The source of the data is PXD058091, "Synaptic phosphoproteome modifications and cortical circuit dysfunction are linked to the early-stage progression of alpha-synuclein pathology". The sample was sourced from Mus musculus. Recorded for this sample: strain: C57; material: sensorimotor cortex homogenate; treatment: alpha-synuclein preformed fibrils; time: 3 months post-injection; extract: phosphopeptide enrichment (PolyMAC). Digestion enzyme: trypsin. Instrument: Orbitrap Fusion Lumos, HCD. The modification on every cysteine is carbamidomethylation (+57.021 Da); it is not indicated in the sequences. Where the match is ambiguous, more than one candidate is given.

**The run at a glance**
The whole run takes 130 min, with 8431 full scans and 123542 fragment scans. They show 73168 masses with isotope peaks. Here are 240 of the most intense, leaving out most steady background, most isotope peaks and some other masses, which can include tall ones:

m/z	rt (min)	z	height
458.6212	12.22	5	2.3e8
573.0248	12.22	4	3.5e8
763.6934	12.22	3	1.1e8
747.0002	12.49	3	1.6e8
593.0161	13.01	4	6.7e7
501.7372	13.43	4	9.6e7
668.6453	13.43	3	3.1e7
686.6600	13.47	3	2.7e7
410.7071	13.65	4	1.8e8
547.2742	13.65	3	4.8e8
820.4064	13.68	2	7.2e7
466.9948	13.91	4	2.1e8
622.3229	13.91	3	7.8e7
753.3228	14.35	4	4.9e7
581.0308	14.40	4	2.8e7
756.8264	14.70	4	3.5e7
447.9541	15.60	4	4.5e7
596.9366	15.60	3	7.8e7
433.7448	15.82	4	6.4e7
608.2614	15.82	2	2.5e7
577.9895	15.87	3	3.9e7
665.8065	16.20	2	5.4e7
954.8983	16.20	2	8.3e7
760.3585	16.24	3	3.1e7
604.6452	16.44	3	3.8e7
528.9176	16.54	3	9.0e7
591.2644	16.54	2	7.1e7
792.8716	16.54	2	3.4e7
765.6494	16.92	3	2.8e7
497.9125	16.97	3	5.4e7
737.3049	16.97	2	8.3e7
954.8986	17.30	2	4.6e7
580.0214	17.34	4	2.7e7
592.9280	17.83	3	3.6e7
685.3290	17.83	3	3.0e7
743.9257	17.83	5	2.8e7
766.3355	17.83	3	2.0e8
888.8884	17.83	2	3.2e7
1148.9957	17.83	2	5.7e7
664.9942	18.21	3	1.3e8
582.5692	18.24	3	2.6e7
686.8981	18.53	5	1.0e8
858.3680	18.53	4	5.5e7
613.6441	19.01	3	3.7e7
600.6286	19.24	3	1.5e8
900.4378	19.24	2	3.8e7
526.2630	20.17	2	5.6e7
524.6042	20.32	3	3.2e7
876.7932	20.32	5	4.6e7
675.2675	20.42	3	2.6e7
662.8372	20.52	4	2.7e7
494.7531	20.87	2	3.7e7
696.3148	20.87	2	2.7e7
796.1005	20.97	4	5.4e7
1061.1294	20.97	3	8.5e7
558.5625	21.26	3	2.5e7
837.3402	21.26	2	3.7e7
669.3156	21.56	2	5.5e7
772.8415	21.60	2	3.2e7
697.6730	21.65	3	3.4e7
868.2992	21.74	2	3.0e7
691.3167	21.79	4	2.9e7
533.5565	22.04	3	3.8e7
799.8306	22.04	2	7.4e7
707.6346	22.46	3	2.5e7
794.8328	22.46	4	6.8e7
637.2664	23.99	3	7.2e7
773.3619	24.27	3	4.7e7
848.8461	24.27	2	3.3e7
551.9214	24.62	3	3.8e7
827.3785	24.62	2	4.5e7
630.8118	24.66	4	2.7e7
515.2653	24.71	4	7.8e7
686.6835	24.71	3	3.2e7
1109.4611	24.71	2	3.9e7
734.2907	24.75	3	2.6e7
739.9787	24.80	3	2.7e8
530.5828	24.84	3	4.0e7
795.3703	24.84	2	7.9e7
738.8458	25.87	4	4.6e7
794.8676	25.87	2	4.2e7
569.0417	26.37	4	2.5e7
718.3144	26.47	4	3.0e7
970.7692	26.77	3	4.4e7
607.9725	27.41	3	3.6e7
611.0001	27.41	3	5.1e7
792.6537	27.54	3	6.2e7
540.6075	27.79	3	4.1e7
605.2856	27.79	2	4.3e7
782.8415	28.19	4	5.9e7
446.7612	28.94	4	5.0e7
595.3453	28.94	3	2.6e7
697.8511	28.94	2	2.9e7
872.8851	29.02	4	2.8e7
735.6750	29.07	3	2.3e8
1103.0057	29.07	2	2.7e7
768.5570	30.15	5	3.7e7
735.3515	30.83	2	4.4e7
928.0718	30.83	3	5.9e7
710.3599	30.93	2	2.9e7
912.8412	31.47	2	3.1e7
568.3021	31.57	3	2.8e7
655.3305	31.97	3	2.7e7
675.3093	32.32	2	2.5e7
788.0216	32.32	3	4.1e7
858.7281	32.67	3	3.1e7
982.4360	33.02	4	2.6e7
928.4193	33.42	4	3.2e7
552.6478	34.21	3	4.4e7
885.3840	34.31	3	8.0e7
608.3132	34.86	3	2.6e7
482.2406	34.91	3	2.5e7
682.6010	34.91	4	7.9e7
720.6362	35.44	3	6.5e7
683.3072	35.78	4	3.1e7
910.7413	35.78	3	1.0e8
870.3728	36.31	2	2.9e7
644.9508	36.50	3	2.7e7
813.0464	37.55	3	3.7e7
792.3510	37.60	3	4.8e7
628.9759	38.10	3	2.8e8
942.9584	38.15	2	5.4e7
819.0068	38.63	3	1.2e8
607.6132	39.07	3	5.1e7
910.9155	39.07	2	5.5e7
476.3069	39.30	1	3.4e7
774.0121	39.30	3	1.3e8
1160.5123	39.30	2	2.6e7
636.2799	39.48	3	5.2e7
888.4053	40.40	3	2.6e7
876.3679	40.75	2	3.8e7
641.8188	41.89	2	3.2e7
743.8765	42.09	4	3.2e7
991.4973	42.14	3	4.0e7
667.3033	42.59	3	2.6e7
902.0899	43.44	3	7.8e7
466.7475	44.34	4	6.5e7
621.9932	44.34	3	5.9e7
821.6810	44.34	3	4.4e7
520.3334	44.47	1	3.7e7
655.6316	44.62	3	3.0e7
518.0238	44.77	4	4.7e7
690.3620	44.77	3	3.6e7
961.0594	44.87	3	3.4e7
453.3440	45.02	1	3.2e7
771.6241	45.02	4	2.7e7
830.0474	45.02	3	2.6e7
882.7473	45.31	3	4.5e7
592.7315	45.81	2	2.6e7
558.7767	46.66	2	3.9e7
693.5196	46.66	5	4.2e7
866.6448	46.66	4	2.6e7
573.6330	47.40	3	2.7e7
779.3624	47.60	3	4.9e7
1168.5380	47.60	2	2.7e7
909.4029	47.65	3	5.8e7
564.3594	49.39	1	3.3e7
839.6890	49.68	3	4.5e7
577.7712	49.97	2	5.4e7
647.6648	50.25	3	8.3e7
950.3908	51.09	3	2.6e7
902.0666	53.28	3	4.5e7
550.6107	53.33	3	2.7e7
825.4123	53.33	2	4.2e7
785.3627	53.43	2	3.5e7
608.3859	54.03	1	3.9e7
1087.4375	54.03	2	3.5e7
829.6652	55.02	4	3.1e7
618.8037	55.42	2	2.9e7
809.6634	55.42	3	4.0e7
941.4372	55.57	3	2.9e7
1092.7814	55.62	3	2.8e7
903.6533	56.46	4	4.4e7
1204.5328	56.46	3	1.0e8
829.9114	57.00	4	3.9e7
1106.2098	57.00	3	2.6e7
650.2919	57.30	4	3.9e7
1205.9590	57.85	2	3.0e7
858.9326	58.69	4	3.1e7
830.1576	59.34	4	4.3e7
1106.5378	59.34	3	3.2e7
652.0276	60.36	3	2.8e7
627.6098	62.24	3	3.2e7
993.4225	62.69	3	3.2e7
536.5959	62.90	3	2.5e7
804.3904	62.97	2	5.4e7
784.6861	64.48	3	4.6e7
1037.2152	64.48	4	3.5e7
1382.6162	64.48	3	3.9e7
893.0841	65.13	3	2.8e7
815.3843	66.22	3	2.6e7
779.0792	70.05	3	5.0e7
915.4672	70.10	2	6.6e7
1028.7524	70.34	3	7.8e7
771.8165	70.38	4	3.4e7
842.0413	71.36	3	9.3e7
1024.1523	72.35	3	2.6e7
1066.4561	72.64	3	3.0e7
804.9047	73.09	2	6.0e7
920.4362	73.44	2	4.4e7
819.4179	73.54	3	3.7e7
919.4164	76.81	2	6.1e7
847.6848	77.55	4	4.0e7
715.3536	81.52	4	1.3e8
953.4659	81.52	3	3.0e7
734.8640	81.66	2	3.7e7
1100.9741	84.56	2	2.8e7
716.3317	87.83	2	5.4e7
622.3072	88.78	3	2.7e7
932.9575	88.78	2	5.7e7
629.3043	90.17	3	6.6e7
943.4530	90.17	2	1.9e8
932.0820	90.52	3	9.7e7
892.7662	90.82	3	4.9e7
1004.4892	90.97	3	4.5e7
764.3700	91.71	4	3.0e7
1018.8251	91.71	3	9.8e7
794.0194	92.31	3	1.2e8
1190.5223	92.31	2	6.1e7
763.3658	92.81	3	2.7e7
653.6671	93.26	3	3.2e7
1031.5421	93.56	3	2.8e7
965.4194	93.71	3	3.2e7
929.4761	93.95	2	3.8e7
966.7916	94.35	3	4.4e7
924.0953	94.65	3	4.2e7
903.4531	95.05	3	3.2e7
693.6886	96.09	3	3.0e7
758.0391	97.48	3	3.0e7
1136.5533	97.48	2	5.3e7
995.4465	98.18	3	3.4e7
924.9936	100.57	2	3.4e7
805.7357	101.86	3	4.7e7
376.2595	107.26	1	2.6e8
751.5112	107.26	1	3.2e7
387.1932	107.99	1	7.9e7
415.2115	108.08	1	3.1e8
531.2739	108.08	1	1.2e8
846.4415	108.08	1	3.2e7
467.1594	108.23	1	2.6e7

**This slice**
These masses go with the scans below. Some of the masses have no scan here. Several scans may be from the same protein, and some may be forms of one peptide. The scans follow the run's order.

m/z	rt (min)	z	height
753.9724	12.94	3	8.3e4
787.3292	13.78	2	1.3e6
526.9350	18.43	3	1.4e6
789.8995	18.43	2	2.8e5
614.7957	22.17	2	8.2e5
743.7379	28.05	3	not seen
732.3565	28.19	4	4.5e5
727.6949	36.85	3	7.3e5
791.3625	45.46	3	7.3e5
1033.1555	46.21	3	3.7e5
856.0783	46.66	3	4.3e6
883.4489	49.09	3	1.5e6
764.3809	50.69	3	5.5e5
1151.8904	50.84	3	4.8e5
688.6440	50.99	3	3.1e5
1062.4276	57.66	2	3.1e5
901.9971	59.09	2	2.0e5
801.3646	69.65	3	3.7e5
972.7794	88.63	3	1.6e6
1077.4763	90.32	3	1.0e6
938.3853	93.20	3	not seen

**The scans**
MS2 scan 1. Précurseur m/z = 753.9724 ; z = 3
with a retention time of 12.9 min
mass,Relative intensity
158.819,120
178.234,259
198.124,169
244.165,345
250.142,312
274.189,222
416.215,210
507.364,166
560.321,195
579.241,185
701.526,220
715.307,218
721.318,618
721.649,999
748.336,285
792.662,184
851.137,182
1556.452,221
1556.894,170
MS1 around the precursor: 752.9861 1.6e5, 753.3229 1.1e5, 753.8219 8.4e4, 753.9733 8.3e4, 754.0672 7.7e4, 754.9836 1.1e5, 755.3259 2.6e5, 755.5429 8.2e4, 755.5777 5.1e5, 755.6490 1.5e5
Call: RRADSES(ph)EEDEQESEEVR
Match confidence: 30%
Competing matches: RRADS(ph)ESEEDEQESEEVR (confidence 25%)
Peak labels for the leading candidate: 721.649 -> precursor-H3PO4 3+ M+1, 721.318 -> precursor-H3PO4 3+, 250.142 -> b4 2+, 748.336 -> y6, 274.189 -> y2, 579.241 -> b10-H3PO4 2+

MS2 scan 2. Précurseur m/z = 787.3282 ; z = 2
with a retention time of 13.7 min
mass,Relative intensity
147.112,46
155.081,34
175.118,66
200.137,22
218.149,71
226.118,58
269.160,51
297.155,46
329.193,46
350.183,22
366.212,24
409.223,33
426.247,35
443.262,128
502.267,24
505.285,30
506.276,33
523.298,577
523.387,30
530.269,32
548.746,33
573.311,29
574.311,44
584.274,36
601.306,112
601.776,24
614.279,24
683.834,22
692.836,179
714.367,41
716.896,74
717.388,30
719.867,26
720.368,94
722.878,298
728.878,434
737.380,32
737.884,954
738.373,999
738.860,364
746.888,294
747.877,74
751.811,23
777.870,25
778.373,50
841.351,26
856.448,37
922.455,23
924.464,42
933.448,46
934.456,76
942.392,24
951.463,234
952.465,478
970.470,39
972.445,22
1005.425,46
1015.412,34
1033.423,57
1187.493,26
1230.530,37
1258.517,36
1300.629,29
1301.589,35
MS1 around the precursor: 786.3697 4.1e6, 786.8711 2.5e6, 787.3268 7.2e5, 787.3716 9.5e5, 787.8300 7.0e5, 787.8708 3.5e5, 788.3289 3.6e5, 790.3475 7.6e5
Call: LCSRDSACT(ph)PGAAK
Match confidence: 45%
Competing matches: LCS(ph)RDSACTPGAAK (confidence 25%); LCSRDS(ph)ACTPGAAK (confidence 20%)
Peak labels for the leading candidate: 443.262 -> y5, 218.149 -> y2, 1033.423 -> b9-H3PO4, 147.112 -> y1, 1258.517 -> b12-H3PO4, 1187.493 -> b11-H3PO4, 942.392 -> y9, 601.776 -> y12-H3PO4 2+, 614.279 -> b5-H2O

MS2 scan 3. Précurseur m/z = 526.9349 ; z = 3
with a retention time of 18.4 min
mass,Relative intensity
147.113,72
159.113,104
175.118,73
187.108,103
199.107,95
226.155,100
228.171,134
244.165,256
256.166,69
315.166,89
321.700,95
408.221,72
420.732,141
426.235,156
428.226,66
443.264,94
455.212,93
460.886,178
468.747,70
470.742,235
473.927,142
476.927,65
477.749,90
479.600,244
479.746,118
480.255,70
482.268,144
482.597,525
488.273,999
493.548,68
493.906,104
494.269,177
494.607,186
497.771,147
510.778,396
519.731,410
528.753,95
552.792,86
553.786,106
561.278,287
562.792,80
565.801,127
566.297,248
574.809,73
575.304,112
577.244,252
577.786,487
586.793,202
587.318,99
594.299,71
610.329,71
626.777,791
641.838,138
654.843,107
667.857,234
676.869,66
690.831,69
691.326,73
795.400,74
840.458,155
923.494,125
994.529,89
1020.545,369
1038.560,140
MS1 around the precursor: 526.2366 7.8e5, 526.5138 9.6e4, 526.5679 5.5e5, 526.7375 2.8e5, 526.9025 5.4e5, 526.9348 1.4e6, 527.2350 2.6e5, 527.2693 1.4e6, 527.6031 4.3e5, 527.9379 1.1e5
Call: KSVQPTS(ph)EERIPK
Match confidence: 98%
Competing matches: n/a
Peak labels: 244.165 -> y2, 667.857 -> b12-H3PO4 2+, 494.607 -> precursor-H3PO4 3+ M+1, 494.269 -> precursor-H3PO4 3+, 426.235 -> b4-NH3, 840.458 -> y7-H3PO4, 420.732 -> y7-H3PO4 2+, 1038.560 -> y9-H3PO4, 226.155 -> y2-H2O, 321.700 -> y5 2+, 199.107 -> b2-NH3, 443.264 -> b4, 562.792 -> b10-H3PO4 2+, 147.113 -> y1, 676.869 -> y12-H3PO4 2+

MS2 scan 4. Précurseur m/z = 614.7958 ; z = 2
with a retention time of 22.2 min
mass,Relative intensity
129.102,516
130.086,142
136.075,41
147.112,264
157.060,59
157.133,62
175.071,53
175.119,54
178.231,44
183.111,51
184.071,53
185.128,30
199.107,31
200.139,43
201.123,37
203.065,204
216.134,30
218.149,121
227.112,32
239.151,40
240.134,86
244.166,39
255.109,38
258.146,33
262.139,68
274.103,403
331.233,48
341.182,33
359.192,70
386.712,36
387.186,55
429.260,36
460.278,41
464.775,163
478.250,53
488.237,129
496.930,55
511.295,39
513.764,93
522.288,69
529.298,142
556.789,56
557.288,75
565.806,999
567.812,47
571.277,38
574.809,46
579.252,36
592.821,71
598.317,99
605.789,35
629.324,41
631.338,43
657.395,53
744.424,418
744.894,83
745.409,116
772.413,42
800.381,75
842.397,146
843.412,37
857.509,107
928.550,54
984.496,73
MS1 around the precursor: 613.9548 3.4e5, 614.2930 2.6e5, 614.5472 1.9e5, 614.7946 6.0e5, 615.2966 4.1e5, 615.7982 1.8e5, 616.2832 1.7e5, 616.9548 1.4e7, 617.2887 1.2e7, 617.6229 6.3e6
Call: SDAISKS(ph)ELAK
Match confidence: 98%
Competing matches: n/a
Peak labels: 565.806 -> precursor-H3PO4 2+, 129.102 -> y1-H2O, 744.424 -> y7-H3PO4, 274.103 -> b3, 147.112 -> y1, 203.065 -> b2, 464.775 -> y9-H3PO4 2+, 842.397 -> y7, 529.298 -> y5-H3PO4, 130.086 -> y1-NH3, 218.149 -> y2, 857.509 -> y8-H3PO4, 513.764 -> y9 2+, 800.381 -> b8-H3PO4, 984.496 -> b10-H3PO4, 359.192 -> a4, 522.288 -> y10-H3PO4 2+, 157.133 -> int(AI-CO), 387.186 -> b4, 928.550 -> y9-H3PO4, 175.071 -> a2, 478.250 -> y8 2+, 657.395 -> y6-H3PO4, 331.233 -> y3, 200.139 -> y2-H2O, 460.278 -> y4, 571.277 -> y10 2+, 201.123 -> y2-NH3, 429.260 -> y8-H3PO4 2+, 605.789 -> precursor-H2O 2+, 185.128 -> int(AI), 216.134 -> int(SK)

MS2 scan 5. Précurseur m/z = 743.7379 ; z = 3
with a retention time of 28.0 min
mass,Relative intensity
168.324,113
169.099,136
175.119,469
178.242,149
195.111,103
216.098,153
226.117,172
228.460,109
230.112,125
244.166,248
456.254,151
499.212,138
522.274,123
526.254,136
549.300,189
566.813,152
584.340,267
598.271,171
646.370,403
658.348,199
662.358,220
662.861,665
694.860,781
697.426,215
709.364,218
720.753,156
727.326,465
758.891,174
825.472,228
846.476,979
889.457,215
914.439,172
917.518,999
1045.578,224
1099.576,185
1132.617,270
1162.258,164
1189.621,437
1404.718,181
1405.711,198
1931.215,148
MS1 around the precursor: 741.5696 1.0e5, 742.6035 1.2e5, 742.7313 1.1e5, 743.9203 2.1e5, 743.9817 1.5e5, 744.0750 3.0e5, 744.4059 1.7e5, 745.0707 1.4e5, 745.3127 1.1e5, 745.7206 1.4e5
Call: KAAAELLQSQGSQAGGSQTLKR
Match confidence: 90%
Competing matches: n/a
Peak labels: 917.518 -> y9, 846.476 -> y8, 175.119 -> y1, 1189.621 -> y12, 1132.617 -> y11, 584.340 -> b6, 825.472 -> b8, 1045.578 -> y10, 697.426 -> b7, 1405.711 -> y14 M+1, 549.300 -> b11 2+, 1404.718 -> y14, 216.098 -> int(QS), 566.813 -> y11 2+, 230.112 -> int(QT)

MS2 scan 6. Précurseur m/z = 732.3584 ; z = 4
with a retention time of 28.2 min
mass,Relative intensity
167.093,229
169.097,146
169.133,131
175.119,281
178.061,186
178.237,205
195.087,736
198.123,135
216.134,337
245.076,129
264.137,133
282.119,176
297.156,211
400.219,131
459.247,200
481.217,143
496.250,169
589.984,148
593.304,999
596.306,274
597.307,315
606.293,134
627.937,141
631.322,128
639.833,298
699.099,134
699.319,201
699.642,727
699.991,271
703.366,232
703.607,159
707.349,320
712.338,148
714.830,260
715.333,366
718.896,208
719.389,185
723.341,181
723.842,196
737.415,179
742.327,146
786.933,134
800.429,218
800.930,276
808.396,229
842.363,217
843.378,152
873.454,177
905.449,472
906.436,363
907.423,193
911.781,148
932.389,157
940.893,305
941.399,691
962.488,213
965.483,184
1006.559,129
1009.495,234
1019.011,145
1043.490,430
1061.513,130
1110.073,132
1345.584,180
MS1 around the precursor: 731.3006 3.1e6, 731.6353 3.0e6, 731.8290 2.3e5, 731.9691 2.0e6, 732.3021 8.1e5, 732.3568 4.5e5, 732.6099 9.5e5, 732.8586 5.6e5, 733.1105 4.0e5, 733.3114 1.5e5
Call: GHSAQIAKPVRPGHYPASS(ph)PTNPYGTR
Match confidence: 75%
Competing matches: GHSAQIAKPVRPGHYPAS(ph)SPTNPYGTR (confidence 10%)
Peak labels for the leading candidate: 593.304 -> y5, 195.087 -> b2, 905.449 -> y8, 707.349 -> y6, 175.119 -> y1, 800.930 -> b15 2+ M+1, 167.093 -> a2, 808.396 -> y7, 800.429 -> b15 2+, 297.156 -> y5 2+, 718.896 -> b14 2+, 873.454 -> b9-NH3, 282.119 -> b3, 496.250 -> y4, 589.984 -> b17 3+, 481.217 -> b5, 400.219 -> int(SAQI)

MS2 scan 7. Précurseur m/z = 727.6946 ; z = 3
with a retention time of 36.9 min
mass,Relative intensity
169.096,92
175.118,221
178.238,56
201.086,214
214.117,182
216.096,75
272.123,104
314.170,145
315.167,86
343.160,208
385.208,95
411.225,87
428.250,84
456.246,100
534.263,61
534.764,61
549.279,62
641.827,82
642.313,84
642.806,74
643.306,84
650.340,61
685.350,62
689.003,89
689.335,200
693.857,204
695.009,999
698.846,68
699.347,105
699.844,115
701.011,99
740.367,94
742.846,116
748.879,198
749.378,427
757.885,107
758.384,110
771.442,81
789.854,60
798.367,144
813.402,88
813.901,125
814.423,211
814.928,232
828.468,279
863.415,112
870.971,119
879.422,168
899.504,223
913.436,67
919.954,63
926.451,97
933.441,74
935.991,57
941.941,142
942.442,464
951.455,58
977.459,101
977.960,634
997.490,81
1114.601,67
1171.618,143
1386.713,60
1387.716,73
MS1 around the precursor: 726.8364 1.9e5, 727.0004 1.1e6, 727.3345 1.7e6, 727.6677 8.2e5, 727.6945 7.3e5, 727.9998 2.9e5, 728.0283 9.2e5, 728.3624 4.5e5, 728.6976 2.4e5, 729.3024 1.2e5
Call: AAAELLQSQGSQAGGS(ph)QTLKR
Match confidence: 50%
Competing matches: AAAELLQSQGSQAGGSQT(ph)LKR (confidence 45%)
Peak labels for the leading candidate: 828.468 -> y8-H3PO4, 814.928 -> y16-H3PO4 2+ M+1, 899.504 -> y9-H3PO4, 175.118 -> y1, 814.423 -> y16-H3PO4 2+, 343.160 -> b4, 693.857 -> y14-H3PO4 2+, 214.117 -> b3, 314.170 -> int(AEL), 798.367 -> y15-NH3 2+, 1171.618 -> y12-H3PO4, 870.971 -> y17-H3PO4 2+, 742.846 -> y14 2+, 863.415 -> y16 2+, 758.384 -> y15-H3PO4 2+ M+1, 757.885 -> y15-H3PO4 2+, 272.123 -> int(AAE), 456.246 -> b5, 926.451 -> y8, 385.208 -> int(AAEL), 315.167 -> a4, 428.250 -> a5, 771.442 -> y7-H3PO4, 997.490 -> y9, 1387.716 -> y14-H3PO4 M+1, 1114.601 -> y11-H3PO4, 919.954 -> y17 2+, 650.340 -> y13-H3PO4 2+, 1386.713 -> y14-H3PO4

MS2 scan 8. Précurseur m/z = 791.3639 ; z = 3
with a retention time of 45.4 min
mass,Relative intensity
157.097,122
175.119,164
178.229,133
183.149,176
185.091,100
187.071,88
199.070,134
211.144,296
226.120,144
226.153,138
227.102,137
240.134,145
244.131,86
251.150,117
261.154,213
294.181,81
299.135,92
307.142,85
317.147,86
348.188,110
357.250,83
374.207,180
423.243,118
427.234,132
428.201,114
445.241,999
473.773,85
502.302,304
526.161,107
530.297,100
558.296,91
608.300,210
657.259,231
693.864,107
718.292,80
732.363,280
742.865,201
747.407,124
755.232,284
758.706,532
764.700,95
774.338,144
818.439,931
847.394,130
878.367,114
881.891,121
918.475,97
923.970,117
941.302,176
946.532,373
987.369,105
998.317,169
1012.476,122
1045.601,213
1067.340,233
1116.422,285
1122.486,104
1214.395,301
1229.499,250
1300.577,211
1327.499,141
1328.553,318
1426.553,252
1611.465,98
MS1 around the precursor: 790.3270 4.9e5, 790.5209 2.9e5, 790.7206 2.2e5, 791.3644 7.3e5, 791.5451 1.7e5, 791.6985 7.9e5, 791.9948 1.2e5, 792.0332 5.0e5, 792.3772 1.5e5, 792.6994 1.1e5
Call: RS(ph)SDGGDGEGSELVKPLYPSNK
Match confidence: 60%
Competing matches: RSS(ph)DGGDGEGSELVKPLYPSNK (confidence 35%)
Peak labels for the leading candidate: 445.241 -> y4, 818.439 -> y7, 758.706 -> precursor-H3PO4 3+, 946.532 -> y8, 1328.553 -> b14-H3PO4, 502.302 -> int(KPLY), 1214.395 -> b12, 211.144 -> int(PL), 1116.422 -> b12-H3PO4, 755.232 -> b7, 1426.553 -> b14, 1229.499 -> b13-H3PO4, 1067.340 -> b11-H2O, 657.259 -> b7-H3PO4, 261.154 -> y2, 1045.601 -> y9, 608.300 -> y5, 374.207 -> int(PLY), 183.149 -> int(PL-CO), 941.302 -> b9, 998.317 -> b10, 1327.499 -> b13, 226.153 -> int(KP), 427.234 -> y4-H2O, 157.097 -> int(PS-CO), 923.970 -> y18 2+, 348.188 -> y3, 526.161 -> b4, 987.369 -> b11-H3PO4, 185.091 -> int(PS), 299.135 -> int(PSN), 187.071 -> int(GE), 244.131 -> y2-NH3, 473.773 -> y8 2+

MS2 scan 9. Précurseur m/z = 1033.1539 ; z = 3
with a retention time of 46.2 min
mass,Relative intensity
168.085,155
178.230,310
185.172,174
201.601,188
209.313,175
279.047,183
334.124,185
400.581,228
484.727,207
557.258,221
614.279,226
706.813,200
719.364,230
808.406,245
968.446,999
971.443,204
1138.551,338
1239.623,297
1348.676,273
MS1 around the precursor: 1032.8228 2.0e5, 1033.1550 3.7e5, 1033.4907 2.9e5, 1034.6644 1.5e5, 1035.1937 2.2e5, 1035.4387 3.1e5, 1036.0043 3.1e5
Call: DNLY(ph)LGIVLSAVVIITGCFS(ph)YYQEAK picked at isotope +1
Match confidence: 20%
Competing matches: DNLY(ph)LGIVLSAVVIITGCFSY(ph)YQEAK picked at isotope +1 (confidence 5%); DNLY(ph)LGIVLSAVVIITGCFSYY(ph)QEAK picked at isotope +1 (confidence 5%)
Peak labels for the leading candidate: 968.446 -> b8, 1239.623 -> b11

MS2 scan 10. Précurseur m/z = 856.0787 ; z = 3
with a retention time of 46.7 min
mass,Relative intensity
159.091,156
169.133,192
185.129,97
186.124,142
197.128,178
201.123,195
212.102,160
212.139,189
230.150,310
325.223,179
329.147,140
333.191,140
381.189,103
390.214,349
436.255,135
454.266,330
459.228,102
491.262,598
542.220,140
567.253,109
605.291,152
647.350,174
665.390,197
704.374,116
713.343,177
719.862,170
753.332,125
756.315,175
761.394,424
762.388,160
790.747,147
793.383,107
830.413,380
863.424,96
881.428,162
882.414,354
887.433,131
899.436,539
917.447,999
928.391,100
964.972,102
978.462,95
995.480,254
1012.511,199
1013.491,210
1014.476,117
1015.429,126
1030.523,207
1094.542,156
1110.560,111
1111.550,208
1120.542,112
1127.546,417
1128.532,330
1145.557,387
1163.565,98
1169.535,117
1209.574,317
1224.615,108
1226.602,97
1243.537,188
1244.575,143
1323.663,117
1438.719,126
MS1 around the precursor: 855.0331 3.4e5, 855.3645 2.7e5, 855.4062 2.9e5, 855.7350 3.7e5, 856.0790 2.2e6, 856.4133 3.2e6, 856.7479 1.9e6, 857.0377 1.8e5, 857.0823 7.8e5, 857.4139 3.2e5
Call: KTPVKEPNSENVDISS(ph)GGGVTGWK
Match confidence: 99%
Competing matches: n/a
Peak labels: 917.447 -> y10-H3PO4, 491.262 -> y4, 761.394 -> y8, 1145.557 -> y12-H3PO4, 830.413 -> y9-H3PO4, 390.214 -> y3, 454.266 -> int(PVKE), 230.150 -> b2, 1030.523 -> y11-H3PO4, 665.390 -> b6-H2O, 201.123 -> int(IS), 169.133 -> int(PV-CO), 212.139 -> b2-H2O, 1243.537 -> y12, 325.223 -> int(PVK), 197.128 -> int(PV), 647.350 -> y6, 719.862 -> b13 2+, 212.102 -> int(PN), 159.091 -> immonium W, 333.191 -> y2, 542.220 -> int(PNSEN), 329.147 -> int(NVD), 1015.429 -> y10, 1438.719 -> b13, 704.374 -> y7, 1224.615 -> b11, 459.228 -> y10-H3PO4 2+, 928.391 -> y9

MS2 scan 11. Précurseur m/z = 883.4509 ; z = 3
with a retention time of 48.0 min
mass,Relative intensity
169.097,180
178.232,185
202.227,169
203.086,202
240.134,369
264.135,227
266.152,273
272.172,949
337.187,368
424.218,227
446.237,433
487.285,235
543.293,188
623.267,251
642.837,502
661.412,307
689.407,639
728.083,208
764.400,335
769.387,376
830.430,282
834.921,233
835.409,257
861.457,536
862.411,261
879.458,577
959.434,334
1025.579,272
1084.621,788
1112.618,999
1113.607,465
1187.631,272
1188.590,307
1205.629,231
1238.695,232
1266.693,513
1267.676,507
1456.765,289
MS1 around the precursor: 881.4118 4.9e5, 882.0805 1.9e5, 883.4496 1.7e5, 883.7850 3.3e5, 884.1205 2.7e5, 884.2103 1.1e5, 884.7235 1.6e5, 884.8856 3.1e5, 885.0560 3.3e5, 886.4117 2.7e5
Call: RAPPGPLPPAASPGPPAASPPAAPSS(ph)PR
Match confidence: 75%
Competing matches: RAPPGPLPPAASPGPPAAS(ph)PPAAPSSPR (confidence 10%); RAPPGPLPPAASPGPPAASPPAAPS(ph)SPR (confidence 5%)
Peak labels for the leading candidate: 1112.618 -> b12, 272.172 -> y2, 1084.621 -> a12, 689.407 -> b7, 861.457 -> y9-H3PO4, 1266.693 -> b14, 642.837 -> y14-H3PO4 2+, 240.134 -> int(PAA), 337.187 -> int(PPAA), 764.400 -> y8-H3PO4, 959.434 -> y9, 661.412 -> a7, 266.152 -> int(APP), 1187.631 -> y13-H3PO4, 1025.579 -> b11, 1238.695 -> a14, 424.218 -> int(PPAAS), 169.097 -> int(AP)

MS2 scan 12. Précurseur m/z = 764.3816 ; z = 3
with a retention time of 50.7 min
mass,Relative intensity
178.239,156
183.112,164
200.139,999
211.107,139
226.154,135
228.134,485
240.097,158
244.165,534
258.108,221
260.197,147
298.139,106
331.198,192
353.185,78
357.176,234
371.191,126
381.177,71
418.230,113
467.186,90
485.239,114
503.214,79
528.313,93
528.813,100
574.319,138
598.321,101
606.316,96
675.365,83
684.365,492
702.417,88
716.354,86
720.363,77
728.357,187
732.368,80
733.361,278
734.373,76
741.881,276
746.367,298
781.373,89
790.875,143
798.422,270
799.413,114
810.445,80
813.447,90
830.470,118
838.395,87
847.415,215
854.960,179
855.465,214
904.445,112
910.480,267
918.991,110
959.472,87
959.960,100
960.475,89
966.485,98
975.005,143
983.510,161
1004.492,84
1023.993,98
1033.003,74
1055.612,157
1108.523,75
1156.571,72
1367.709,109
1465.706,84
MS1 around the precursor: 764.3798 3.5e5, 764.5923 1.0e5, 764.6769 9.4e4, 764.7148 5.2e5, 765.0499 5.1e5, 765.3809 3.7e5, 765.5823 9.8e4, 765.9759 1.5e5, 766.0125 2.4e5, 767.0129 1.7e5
Call: NLEQILN(deam)GGES(ph)PKQKGQEIK
Match confidence: 90%
Competing matches: n/a
Peak labels: 200.139 -> a2, 684.365 -> y13-H3PO4 2+, 228.134 -> b2, 746.367 -> b14-H3PO4 2+, 733.361 -> y13 2+, 741.881 -> y14-H3PO4 2+, 798.422 -> y15-H3PO4 2+, 357.176 -> b3, 258.108 -> int(EQ), 847.415 -> y15 2+, 855.465 -> y16-H3PO4 2+ M+1, 854.960 -> y16-H3PO4 2+, 983.510 -> y18-H3PO4 2+, 240.097 -> int(EQ-H2O), 1055.612 -> y9, 260.197 -> y2, 790.875 -> y14 2+, 211.107 -> b2-NH3, 574.319 -> y5, 226.154 -> int(PK), 371.191 -> int(LEQ), 830.470 -> y7, 485.239 -> b4, 918.991 -> y17-H3PO4 2+, 1367.709 -> y13-H3PO4, 598.321 -> b5, 528.813 -> y9 2+ M+1, 1023.993 -> y18-NH3 2+, 528.313 -> y9 2+, 813.447 -> y7-NH3, 702.417 -> y6, 838.395 -> y15-H2O 2+, 959.472 -> y17-NH3 2+, 1465.706 -> y13, 353.185 -> int(LEQ-H2O)

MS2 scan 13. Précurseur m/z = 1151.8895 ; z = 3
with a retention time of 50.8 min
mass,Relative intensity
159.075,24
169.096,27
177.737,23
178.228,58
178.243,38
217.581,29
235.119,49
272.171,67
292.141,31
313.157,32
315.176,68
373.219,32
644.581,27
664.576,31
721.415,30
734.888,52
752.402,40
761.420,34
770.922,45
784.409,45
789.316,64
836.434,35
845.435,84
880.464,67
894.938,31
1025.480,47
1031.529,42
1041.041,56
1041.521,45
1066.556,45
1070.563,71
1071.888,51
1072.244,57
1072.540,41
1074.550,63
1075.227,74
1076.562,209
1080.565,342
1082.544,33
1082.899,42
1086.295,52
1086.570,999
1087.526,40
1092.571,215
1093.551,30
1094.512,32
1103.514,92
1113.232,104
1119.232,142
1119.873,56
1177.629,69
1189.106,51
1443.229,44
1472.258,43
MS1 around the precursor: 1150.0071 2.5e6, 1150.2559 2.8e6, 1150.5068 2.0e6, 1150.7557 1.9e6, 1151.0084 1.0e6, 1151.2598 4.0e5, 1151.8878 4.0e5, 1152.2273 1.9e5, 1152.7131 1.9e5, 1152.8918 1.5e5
Call: ASRPLSAS(ph)QPSLPHGVPAPS(ph)PAASARPASSSTPR picked at isotope +1
Match confidence: 10%
Competing matches: ASRPLSAS(ph)QPSLPHGVPAPSPAASARPASSS(ph)TPR picked at isotope +1 (confidence 10%); ASRPLSAS(ph)QPSLPHGVPAPSPAASARPAS(ph)SSTPR picked at isotope +1 (confidence 10%); ASRPLSAS(ph)QPSLPHGVPAPSPAASARPASS(ph)STPR picked at isotope +1 (confidence 10%)
Peak labels for the leading candidate: 845.435 -> y18-H3PO4 2+, 1177.629 -> b12-H3PO4, 315.176 -> b3, 880.464 -> b9-H3PO4, 272.171 -> y2, 734.888 -> b15-H3PO4 2+, 1189.106 -> y25-H3PO4 2+, 784.409 -> y8-H2O, 752.402 -> b8-H3PO4, 373.219 -> y3, 159.075 -> b2

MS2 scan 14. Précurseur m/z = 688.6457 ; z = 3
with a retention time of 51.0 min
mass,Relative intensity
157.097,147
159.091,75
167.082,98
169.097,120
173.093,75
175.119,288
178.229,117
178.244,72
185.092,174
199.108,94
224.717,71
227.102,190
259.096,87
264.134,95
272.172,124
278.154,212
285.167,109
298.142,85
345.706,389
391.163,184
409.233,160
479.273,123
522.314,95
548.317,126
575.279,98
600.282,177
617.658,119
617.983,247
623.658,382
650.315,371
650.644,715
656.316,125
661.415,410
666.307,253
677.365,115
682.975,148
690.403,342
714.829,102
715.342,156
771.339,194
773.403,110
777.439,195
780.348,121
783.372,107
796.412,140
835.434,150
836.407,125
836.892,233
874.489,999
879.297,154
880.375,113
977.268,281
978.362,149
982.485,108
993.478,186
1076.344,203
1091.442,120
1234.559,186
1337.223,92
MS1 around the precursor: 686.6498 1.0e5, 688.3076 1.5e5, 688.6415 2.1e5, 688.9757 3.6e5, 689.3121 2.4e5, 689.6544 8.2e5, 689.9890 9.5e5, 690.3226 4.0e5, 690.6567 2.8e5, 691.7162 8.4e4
Call: RQS(ph)S(ph)QDDVLPSPALPHR picked at isotope +1
Match confidence: 99%
Competing matches: n/a
Peak labels: 874.489 -> y8, 345.706 -> y6 2+, 690.403 -> y6, 175.119 -> y1, 977.268 -> b7, 1076.344 -> b8, 777.439 -> y7, 409.233 -> y3, 879.297 -> b7-H3PO4, 978.362 -> b8-H3PO4, 1091.442 -> b9-H3PO4, 285.167 -> b2, 522.314 -> y4

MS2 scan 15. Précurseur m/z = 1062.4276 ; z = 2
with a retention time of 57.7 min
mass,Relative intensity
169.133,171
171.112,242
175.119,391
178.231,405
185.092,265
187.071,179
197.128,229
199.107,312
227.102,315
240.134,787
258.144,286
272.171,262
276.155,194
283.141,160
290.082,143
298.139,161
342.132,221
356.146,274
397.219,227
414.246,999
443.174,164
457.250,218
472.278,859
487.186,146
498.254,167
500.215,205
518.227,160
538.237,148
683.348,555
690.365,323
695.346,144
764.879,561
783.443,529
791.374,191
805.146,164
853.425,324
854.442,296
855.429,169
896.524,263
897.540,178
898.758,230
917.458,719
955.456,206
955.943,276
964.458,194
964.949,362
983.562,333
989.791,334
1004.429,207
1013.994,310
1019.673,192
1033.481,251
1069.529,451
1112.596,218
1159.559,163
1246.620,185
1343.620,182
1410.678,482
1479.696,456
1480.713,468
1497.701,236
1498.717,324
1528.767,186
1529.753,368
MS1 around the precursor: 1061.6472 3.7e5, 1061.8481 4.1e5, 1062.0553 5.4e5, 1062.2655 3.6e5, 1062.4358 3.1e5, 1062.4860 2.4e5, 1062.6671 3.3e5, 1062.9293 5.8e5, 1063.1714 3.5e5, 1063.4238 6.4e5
Call: (ac)-MEKSS(ph)S(ph)CESLGAQLPAAR
Match confidence: 45%
Competing matches: (ac)-MEKS(ph)S(ph)SCESLGAQLPAAR (confidence 35%); (ac)-MEKS(ph)SS(ph)CESLGAQLPAAR (confidence 10%)
Peak labels for the leading candidate: 414.246 -> y4, 783.443 -> y8, 175.119 -> y1, 983.562 -> y10, 896.524 -> y9, 397.219 -> y4-NH3, 1112.596 -> y11, 500.215 -> b4-H2O, 518.227 -> b4

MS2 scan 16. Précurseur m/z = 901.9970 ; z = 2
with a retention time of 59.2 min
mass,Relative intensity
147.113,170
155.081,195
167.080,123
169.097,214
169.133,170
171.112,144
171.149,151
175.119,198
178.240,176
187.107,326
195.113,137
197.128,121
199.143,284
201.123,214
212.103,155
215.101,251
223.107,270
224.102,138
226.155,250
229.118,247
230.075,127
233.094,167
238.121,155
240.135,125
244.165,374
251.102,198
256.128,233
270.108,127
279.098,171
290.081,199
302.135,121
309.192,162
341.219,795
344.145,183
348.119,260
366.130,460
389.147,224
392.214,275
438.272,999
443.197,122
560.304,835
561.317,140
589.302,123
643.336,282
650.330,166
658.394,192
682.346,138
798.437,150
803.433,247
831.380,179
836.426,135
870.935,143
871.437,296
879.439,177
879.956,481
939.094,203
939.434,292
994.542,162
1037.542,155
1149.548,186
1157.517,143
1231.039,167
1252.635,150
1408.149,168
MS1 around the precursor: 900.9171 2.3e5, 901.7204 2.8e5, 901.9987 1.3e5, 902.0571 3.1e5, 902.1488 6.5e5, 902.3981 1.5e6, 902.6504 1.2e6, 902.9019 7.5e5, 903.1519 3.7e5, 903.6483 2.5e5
Call: VVITQS(ph)PGKYVLPPPK
Match confidence: 70%
Competing matches: VVIT(ph)QSPGKYVLPPPK (confidence 15%)
Peak labels for the leading candidate: 438.272 -> y4, 341.219 -> y3, 244.165 -> y2, 199.143 -> b2, 226.155 -> y2-H2O, 147.113 -> y1, 171.149 -> a2, 1252.635 -> b11

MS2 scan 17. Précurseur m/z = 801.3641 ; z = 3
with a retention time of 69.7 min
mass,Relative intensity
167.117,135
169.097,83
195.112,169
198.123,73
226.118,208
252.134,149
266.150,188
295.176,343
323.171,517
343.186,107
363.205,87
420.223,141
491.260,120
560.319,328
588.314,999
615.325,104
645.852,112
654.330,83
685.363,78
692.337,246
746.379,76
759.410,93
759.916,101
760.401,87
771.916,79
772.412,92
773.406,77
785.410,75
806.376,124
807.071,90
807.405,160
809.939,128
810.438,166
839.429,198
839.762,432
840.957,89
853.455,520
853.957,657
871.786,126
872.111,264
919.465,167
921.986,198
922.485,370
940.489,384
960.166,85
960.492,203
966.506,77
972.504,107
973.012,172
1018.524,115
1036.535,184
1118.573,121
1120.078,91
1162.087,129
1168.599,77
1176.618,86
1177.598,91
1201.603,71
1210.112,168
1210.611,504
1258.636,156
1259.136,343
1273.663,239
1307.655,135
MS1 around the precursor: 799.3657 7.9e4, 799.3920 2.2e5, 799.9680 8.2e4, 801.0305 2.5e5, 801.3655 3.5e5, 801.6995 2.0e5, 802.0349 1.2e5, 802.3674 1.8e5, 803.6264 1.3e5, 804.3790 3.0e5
Call: LEAKES(ph)CEDLQVLNPGSEFR picked at isotope +1
Match confidence: 60%
Competing matches: n/a
Peak labels: 692.337 -> y6, 226.118 -> y3 2+, 919.465 -> y8, 806.376 -> y7, 1018.524 -> y9

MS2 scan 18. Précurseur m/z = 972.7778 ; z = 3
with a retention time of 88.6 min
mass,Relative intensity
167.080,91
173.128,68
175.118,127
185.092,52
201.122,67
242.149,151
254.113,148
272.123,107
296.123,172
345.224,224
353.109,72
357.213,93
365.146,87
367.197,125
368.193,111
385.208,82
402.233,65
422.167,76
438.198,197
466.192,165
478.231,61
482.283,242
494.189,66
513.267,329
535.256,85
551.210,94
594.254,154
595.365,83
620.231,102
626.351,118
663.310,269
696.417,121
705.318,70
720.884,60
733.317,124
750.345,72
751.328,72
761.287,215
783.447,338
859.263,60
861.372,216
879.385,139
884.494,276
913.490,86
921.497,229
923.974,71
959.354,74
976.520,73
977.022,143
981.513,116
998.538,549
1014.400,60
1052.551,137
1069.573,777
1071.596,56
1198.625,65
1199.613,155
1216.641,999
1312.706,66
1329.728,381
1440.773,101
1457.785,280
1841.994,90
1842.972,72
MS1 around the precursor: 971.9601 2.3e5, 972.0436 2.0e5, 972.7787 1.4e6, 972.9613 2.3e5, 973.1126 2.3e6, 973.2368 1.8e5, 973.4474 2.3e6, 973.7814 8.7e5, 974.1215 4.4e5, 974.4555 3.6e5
Call: ES(ph)PS(ph)EGSLQPSSIQIFANTSTLHGIR
Match confidence: 45%
Competing matches: ES(ph)PSEGS(ph)LQPSSIQIFANTSTLHGIR (confidence 40%); ESPS(ph)EGS(ph)LQPSSIQIFANTSTLHGIR (confidence 10%)
Peak labels for the leading candidate: 1216.641 -> y11, 1069.573 -> y10, 998.538 -> y9, 1329.728 -> y12, 783.447 -> y7, 513.267 -> int(PSSIQ), 1457.785 -> y13, 884.494 -> y8, 482.283 -> y4, 921.497 -> y17 2+, 345.224 -> y3, 296.123 -> b3-H3PO4, 1199.613 -> y11-NH3, 242.149 -> int(LQ), 254.113 -> int(PSS-H2O), 977.022 -> y18-NH3 2+, 1052.551 -> y10-NH3, 175.118 -> y1, 696.417 -> y6, 626.351 -> int(PSSIQI), 981.513 -> y9-NH3, 272.123 -> int(PSS), 167.080 -> int(PS-H2O), 1841.994 -> y17, 595.365 -> y5, 385.208 -> int(PSSI), 976.520 -> y18-H2O 2+, 173.128 -> int(SL-CO), 201.122 -> int(SL), 1312.706 -> y12-NH3, 1198.625 -> y11-H2O, 720.884 -> y13-NH3 2+, 185.092 -> int(PS)

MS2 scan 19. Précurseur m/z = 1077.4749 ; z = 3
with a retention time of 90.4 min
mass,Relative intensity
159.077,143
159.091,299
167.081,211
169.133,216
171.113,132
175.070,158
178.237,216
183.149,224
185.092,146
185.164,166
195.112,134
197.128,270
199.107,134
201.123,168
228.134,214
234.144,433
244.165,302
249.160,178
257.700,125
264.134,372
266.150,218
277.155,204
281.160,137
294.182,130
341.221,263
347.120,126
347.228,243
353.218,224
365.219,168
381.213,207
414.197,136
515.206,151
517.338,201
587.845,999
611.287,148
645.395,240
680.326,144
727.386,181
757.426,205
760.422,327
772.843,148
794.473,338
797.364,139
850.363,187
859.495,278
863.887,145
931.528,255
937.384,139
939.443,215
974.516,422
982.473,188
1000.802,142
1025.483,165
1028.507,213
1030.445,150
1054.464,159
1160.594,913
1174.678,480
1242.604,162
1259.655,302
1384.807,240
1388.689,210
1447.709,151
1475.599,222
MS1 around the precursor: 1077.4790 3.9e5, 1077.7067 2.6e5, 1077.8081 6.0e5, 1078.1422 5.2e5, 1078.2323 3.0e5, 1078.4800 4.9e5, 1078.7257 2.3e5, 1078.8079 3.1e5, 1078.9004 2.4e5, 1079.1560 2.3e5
Call: SSGDGTEWDKDDLS(ph)PTAEVWDVDQGLISK
Match confidence: 70%
Competing matches: SSGDGT(ph)EWDKDDLSPTAEVWDVDQGLISK (confidence 15%)
Peak labels for the leading candidate: 1160.594 -> y10, 234.144 -> y2, 974.516 -> y9, 760.422 -> y7, 1259.655 -> y11, 159.091 -> immonium W, 859.495 -> y8, 347.228 -> y3, 645.395 -> y6, 1475.599 -> b14-H3PO4, 1388.689 -> y12, 517.338 -> y5, 175.070 -> b2, 937.384 -> b18-H3PO4 2+, 414.197 -> int(DQGL), 347.120 -> b4

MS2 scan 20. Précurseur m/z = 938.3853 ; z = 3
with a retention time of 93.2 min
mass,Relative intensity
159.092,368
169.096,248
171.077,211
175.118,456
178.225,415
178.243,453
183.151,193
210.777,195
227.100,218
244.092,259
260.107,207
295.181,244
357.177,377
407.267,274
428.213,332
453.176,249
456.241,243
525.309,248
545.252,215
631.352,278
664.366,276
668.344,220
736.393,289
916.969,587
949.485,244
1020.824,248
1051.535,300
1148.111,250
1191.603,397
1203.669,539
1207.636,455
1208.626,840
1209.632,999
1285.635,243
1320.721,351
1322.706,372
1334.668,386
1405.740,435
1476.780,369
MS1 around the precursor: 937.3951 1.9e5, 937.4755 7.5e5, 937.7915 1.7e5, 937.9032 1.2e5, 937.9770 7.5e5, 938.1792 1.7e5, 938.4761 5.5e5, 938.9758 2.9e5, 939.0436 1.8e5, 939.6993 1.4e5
Call: no peptide assigned

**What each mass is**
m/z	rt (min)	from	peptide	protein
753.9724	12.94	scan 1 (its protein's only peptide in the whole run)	RRADSES(ph)EEDEQESEEVR (only a guess)	Splicing factor C9orf78 homolog (Q3TQI7), if the peptide is right (rests on one peptide)
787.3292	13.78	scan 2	LCSRDSACT(ph)PGAAK (site uncertain)	Hcn2
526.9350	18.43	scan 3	KSVQPTS(ph)EERIPK	Septin9 (or a close relative)
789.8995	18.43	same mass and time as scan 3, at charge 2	KSVQPTS(ph)EERIPK	Septin9 (or a close relative)
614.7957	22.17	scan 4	SDAISKS(ph)ELAK	Septin6
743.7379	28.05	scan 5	KAAAELLQSQGSQAGGSQTLKR	Septin6
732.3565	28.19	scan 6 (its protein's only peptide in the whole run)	GHSAQIAKPVRPGHYPASS(ph)PTNPYGTR (site uncertain)	Kif5a (rests on one peptide)
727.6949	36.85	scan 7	AAAELLQSQGSQAGGS(ph)QTLKR (site uncertain)	Septin6
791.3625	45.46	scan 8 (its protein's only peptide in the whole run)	RS(ph)SDGGDGEGSELVKPLYPSNK (site uncertain)	Nek4 (rests on one peptide)
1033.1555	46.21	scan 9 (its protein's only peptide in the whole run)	DNLY(ph)LGIVLSAVVIITGCFS(ph)YYQEAK picked at isotope +1 (only a guess)	Atp1a4, if the peptide is right (rests on one peptide)
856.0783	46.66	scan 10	KTPVKEPNSENVDISS(ph)GGGVTGWK	Rab10
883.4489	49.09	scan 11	RAPPGPLPPAASPGPPAASPPAAPSS(ph)PR (site uncertain)	Hcn2
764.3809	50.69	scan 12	NLEQILN(deam)GGES(ph)PKQKGQEIK	Strn3
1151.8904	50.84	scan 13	ASRPLSAS(ph)QPSLPHGVPAPS(ph)PAASARPASSSTPR picked at isotope +1 (only a guess)	Hcn2, if the peptide is right
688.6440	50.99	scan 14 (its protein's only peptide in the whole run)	RQS(ph)S(ph)QDDVLPSPALPHR picked at isotope +1	Cacna1d (rests on one peptide)
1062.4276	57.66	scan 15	(ac)-MEKSS(ph)S(ph)CESLGAQLPAAR (site uncertain)	Mtmr2
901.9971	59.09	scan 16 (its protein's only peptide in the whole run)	VVITQS(ph)PGKYVLPPPK (site uncertain)	Tmem185a (rests on one peptide)
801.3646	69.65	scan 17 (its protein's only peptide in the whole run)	LEAKES(ph)CEDLQVLNPGSEFR picked at isotope +1 (uncertain)	Nek4, if the peptide is right (rests on one peptide)
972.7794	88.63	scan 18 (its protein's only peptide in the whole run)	ES(ph)PS(ph)EGSLQPSSIQIFANTSTLHGIR (site uncertain)	Asic2 (rests on one peptide)
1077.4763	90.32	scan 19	SSGDGTEWDKDDLS(ph)PTAEVWDVDQGLISK (site uncertain)	Strn3
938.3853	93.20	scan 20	unknown	-

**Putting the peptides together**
- Scans 2 and 11: 2 peptides of Potassium/sodium hyperpolarization-activated cyclic nucleotide-gated channel 2 (Hcn2, O88703). These scans cover residues 62-75 and 732-759 of its 863 residues. Scan 13 may belong here too.
- Scans 4, 5 and 7: 3 peptides of Septin-6 (Septin6, Q9R1T4). These scans cover residues 186-196 and 400-421 of its 434 residues.
- Scans 12 and 19: 2 peptides of Striatin-3 (Strn3, Q9ERG2). These scans cover residues 219-238 and 321-349 of its 796 residues.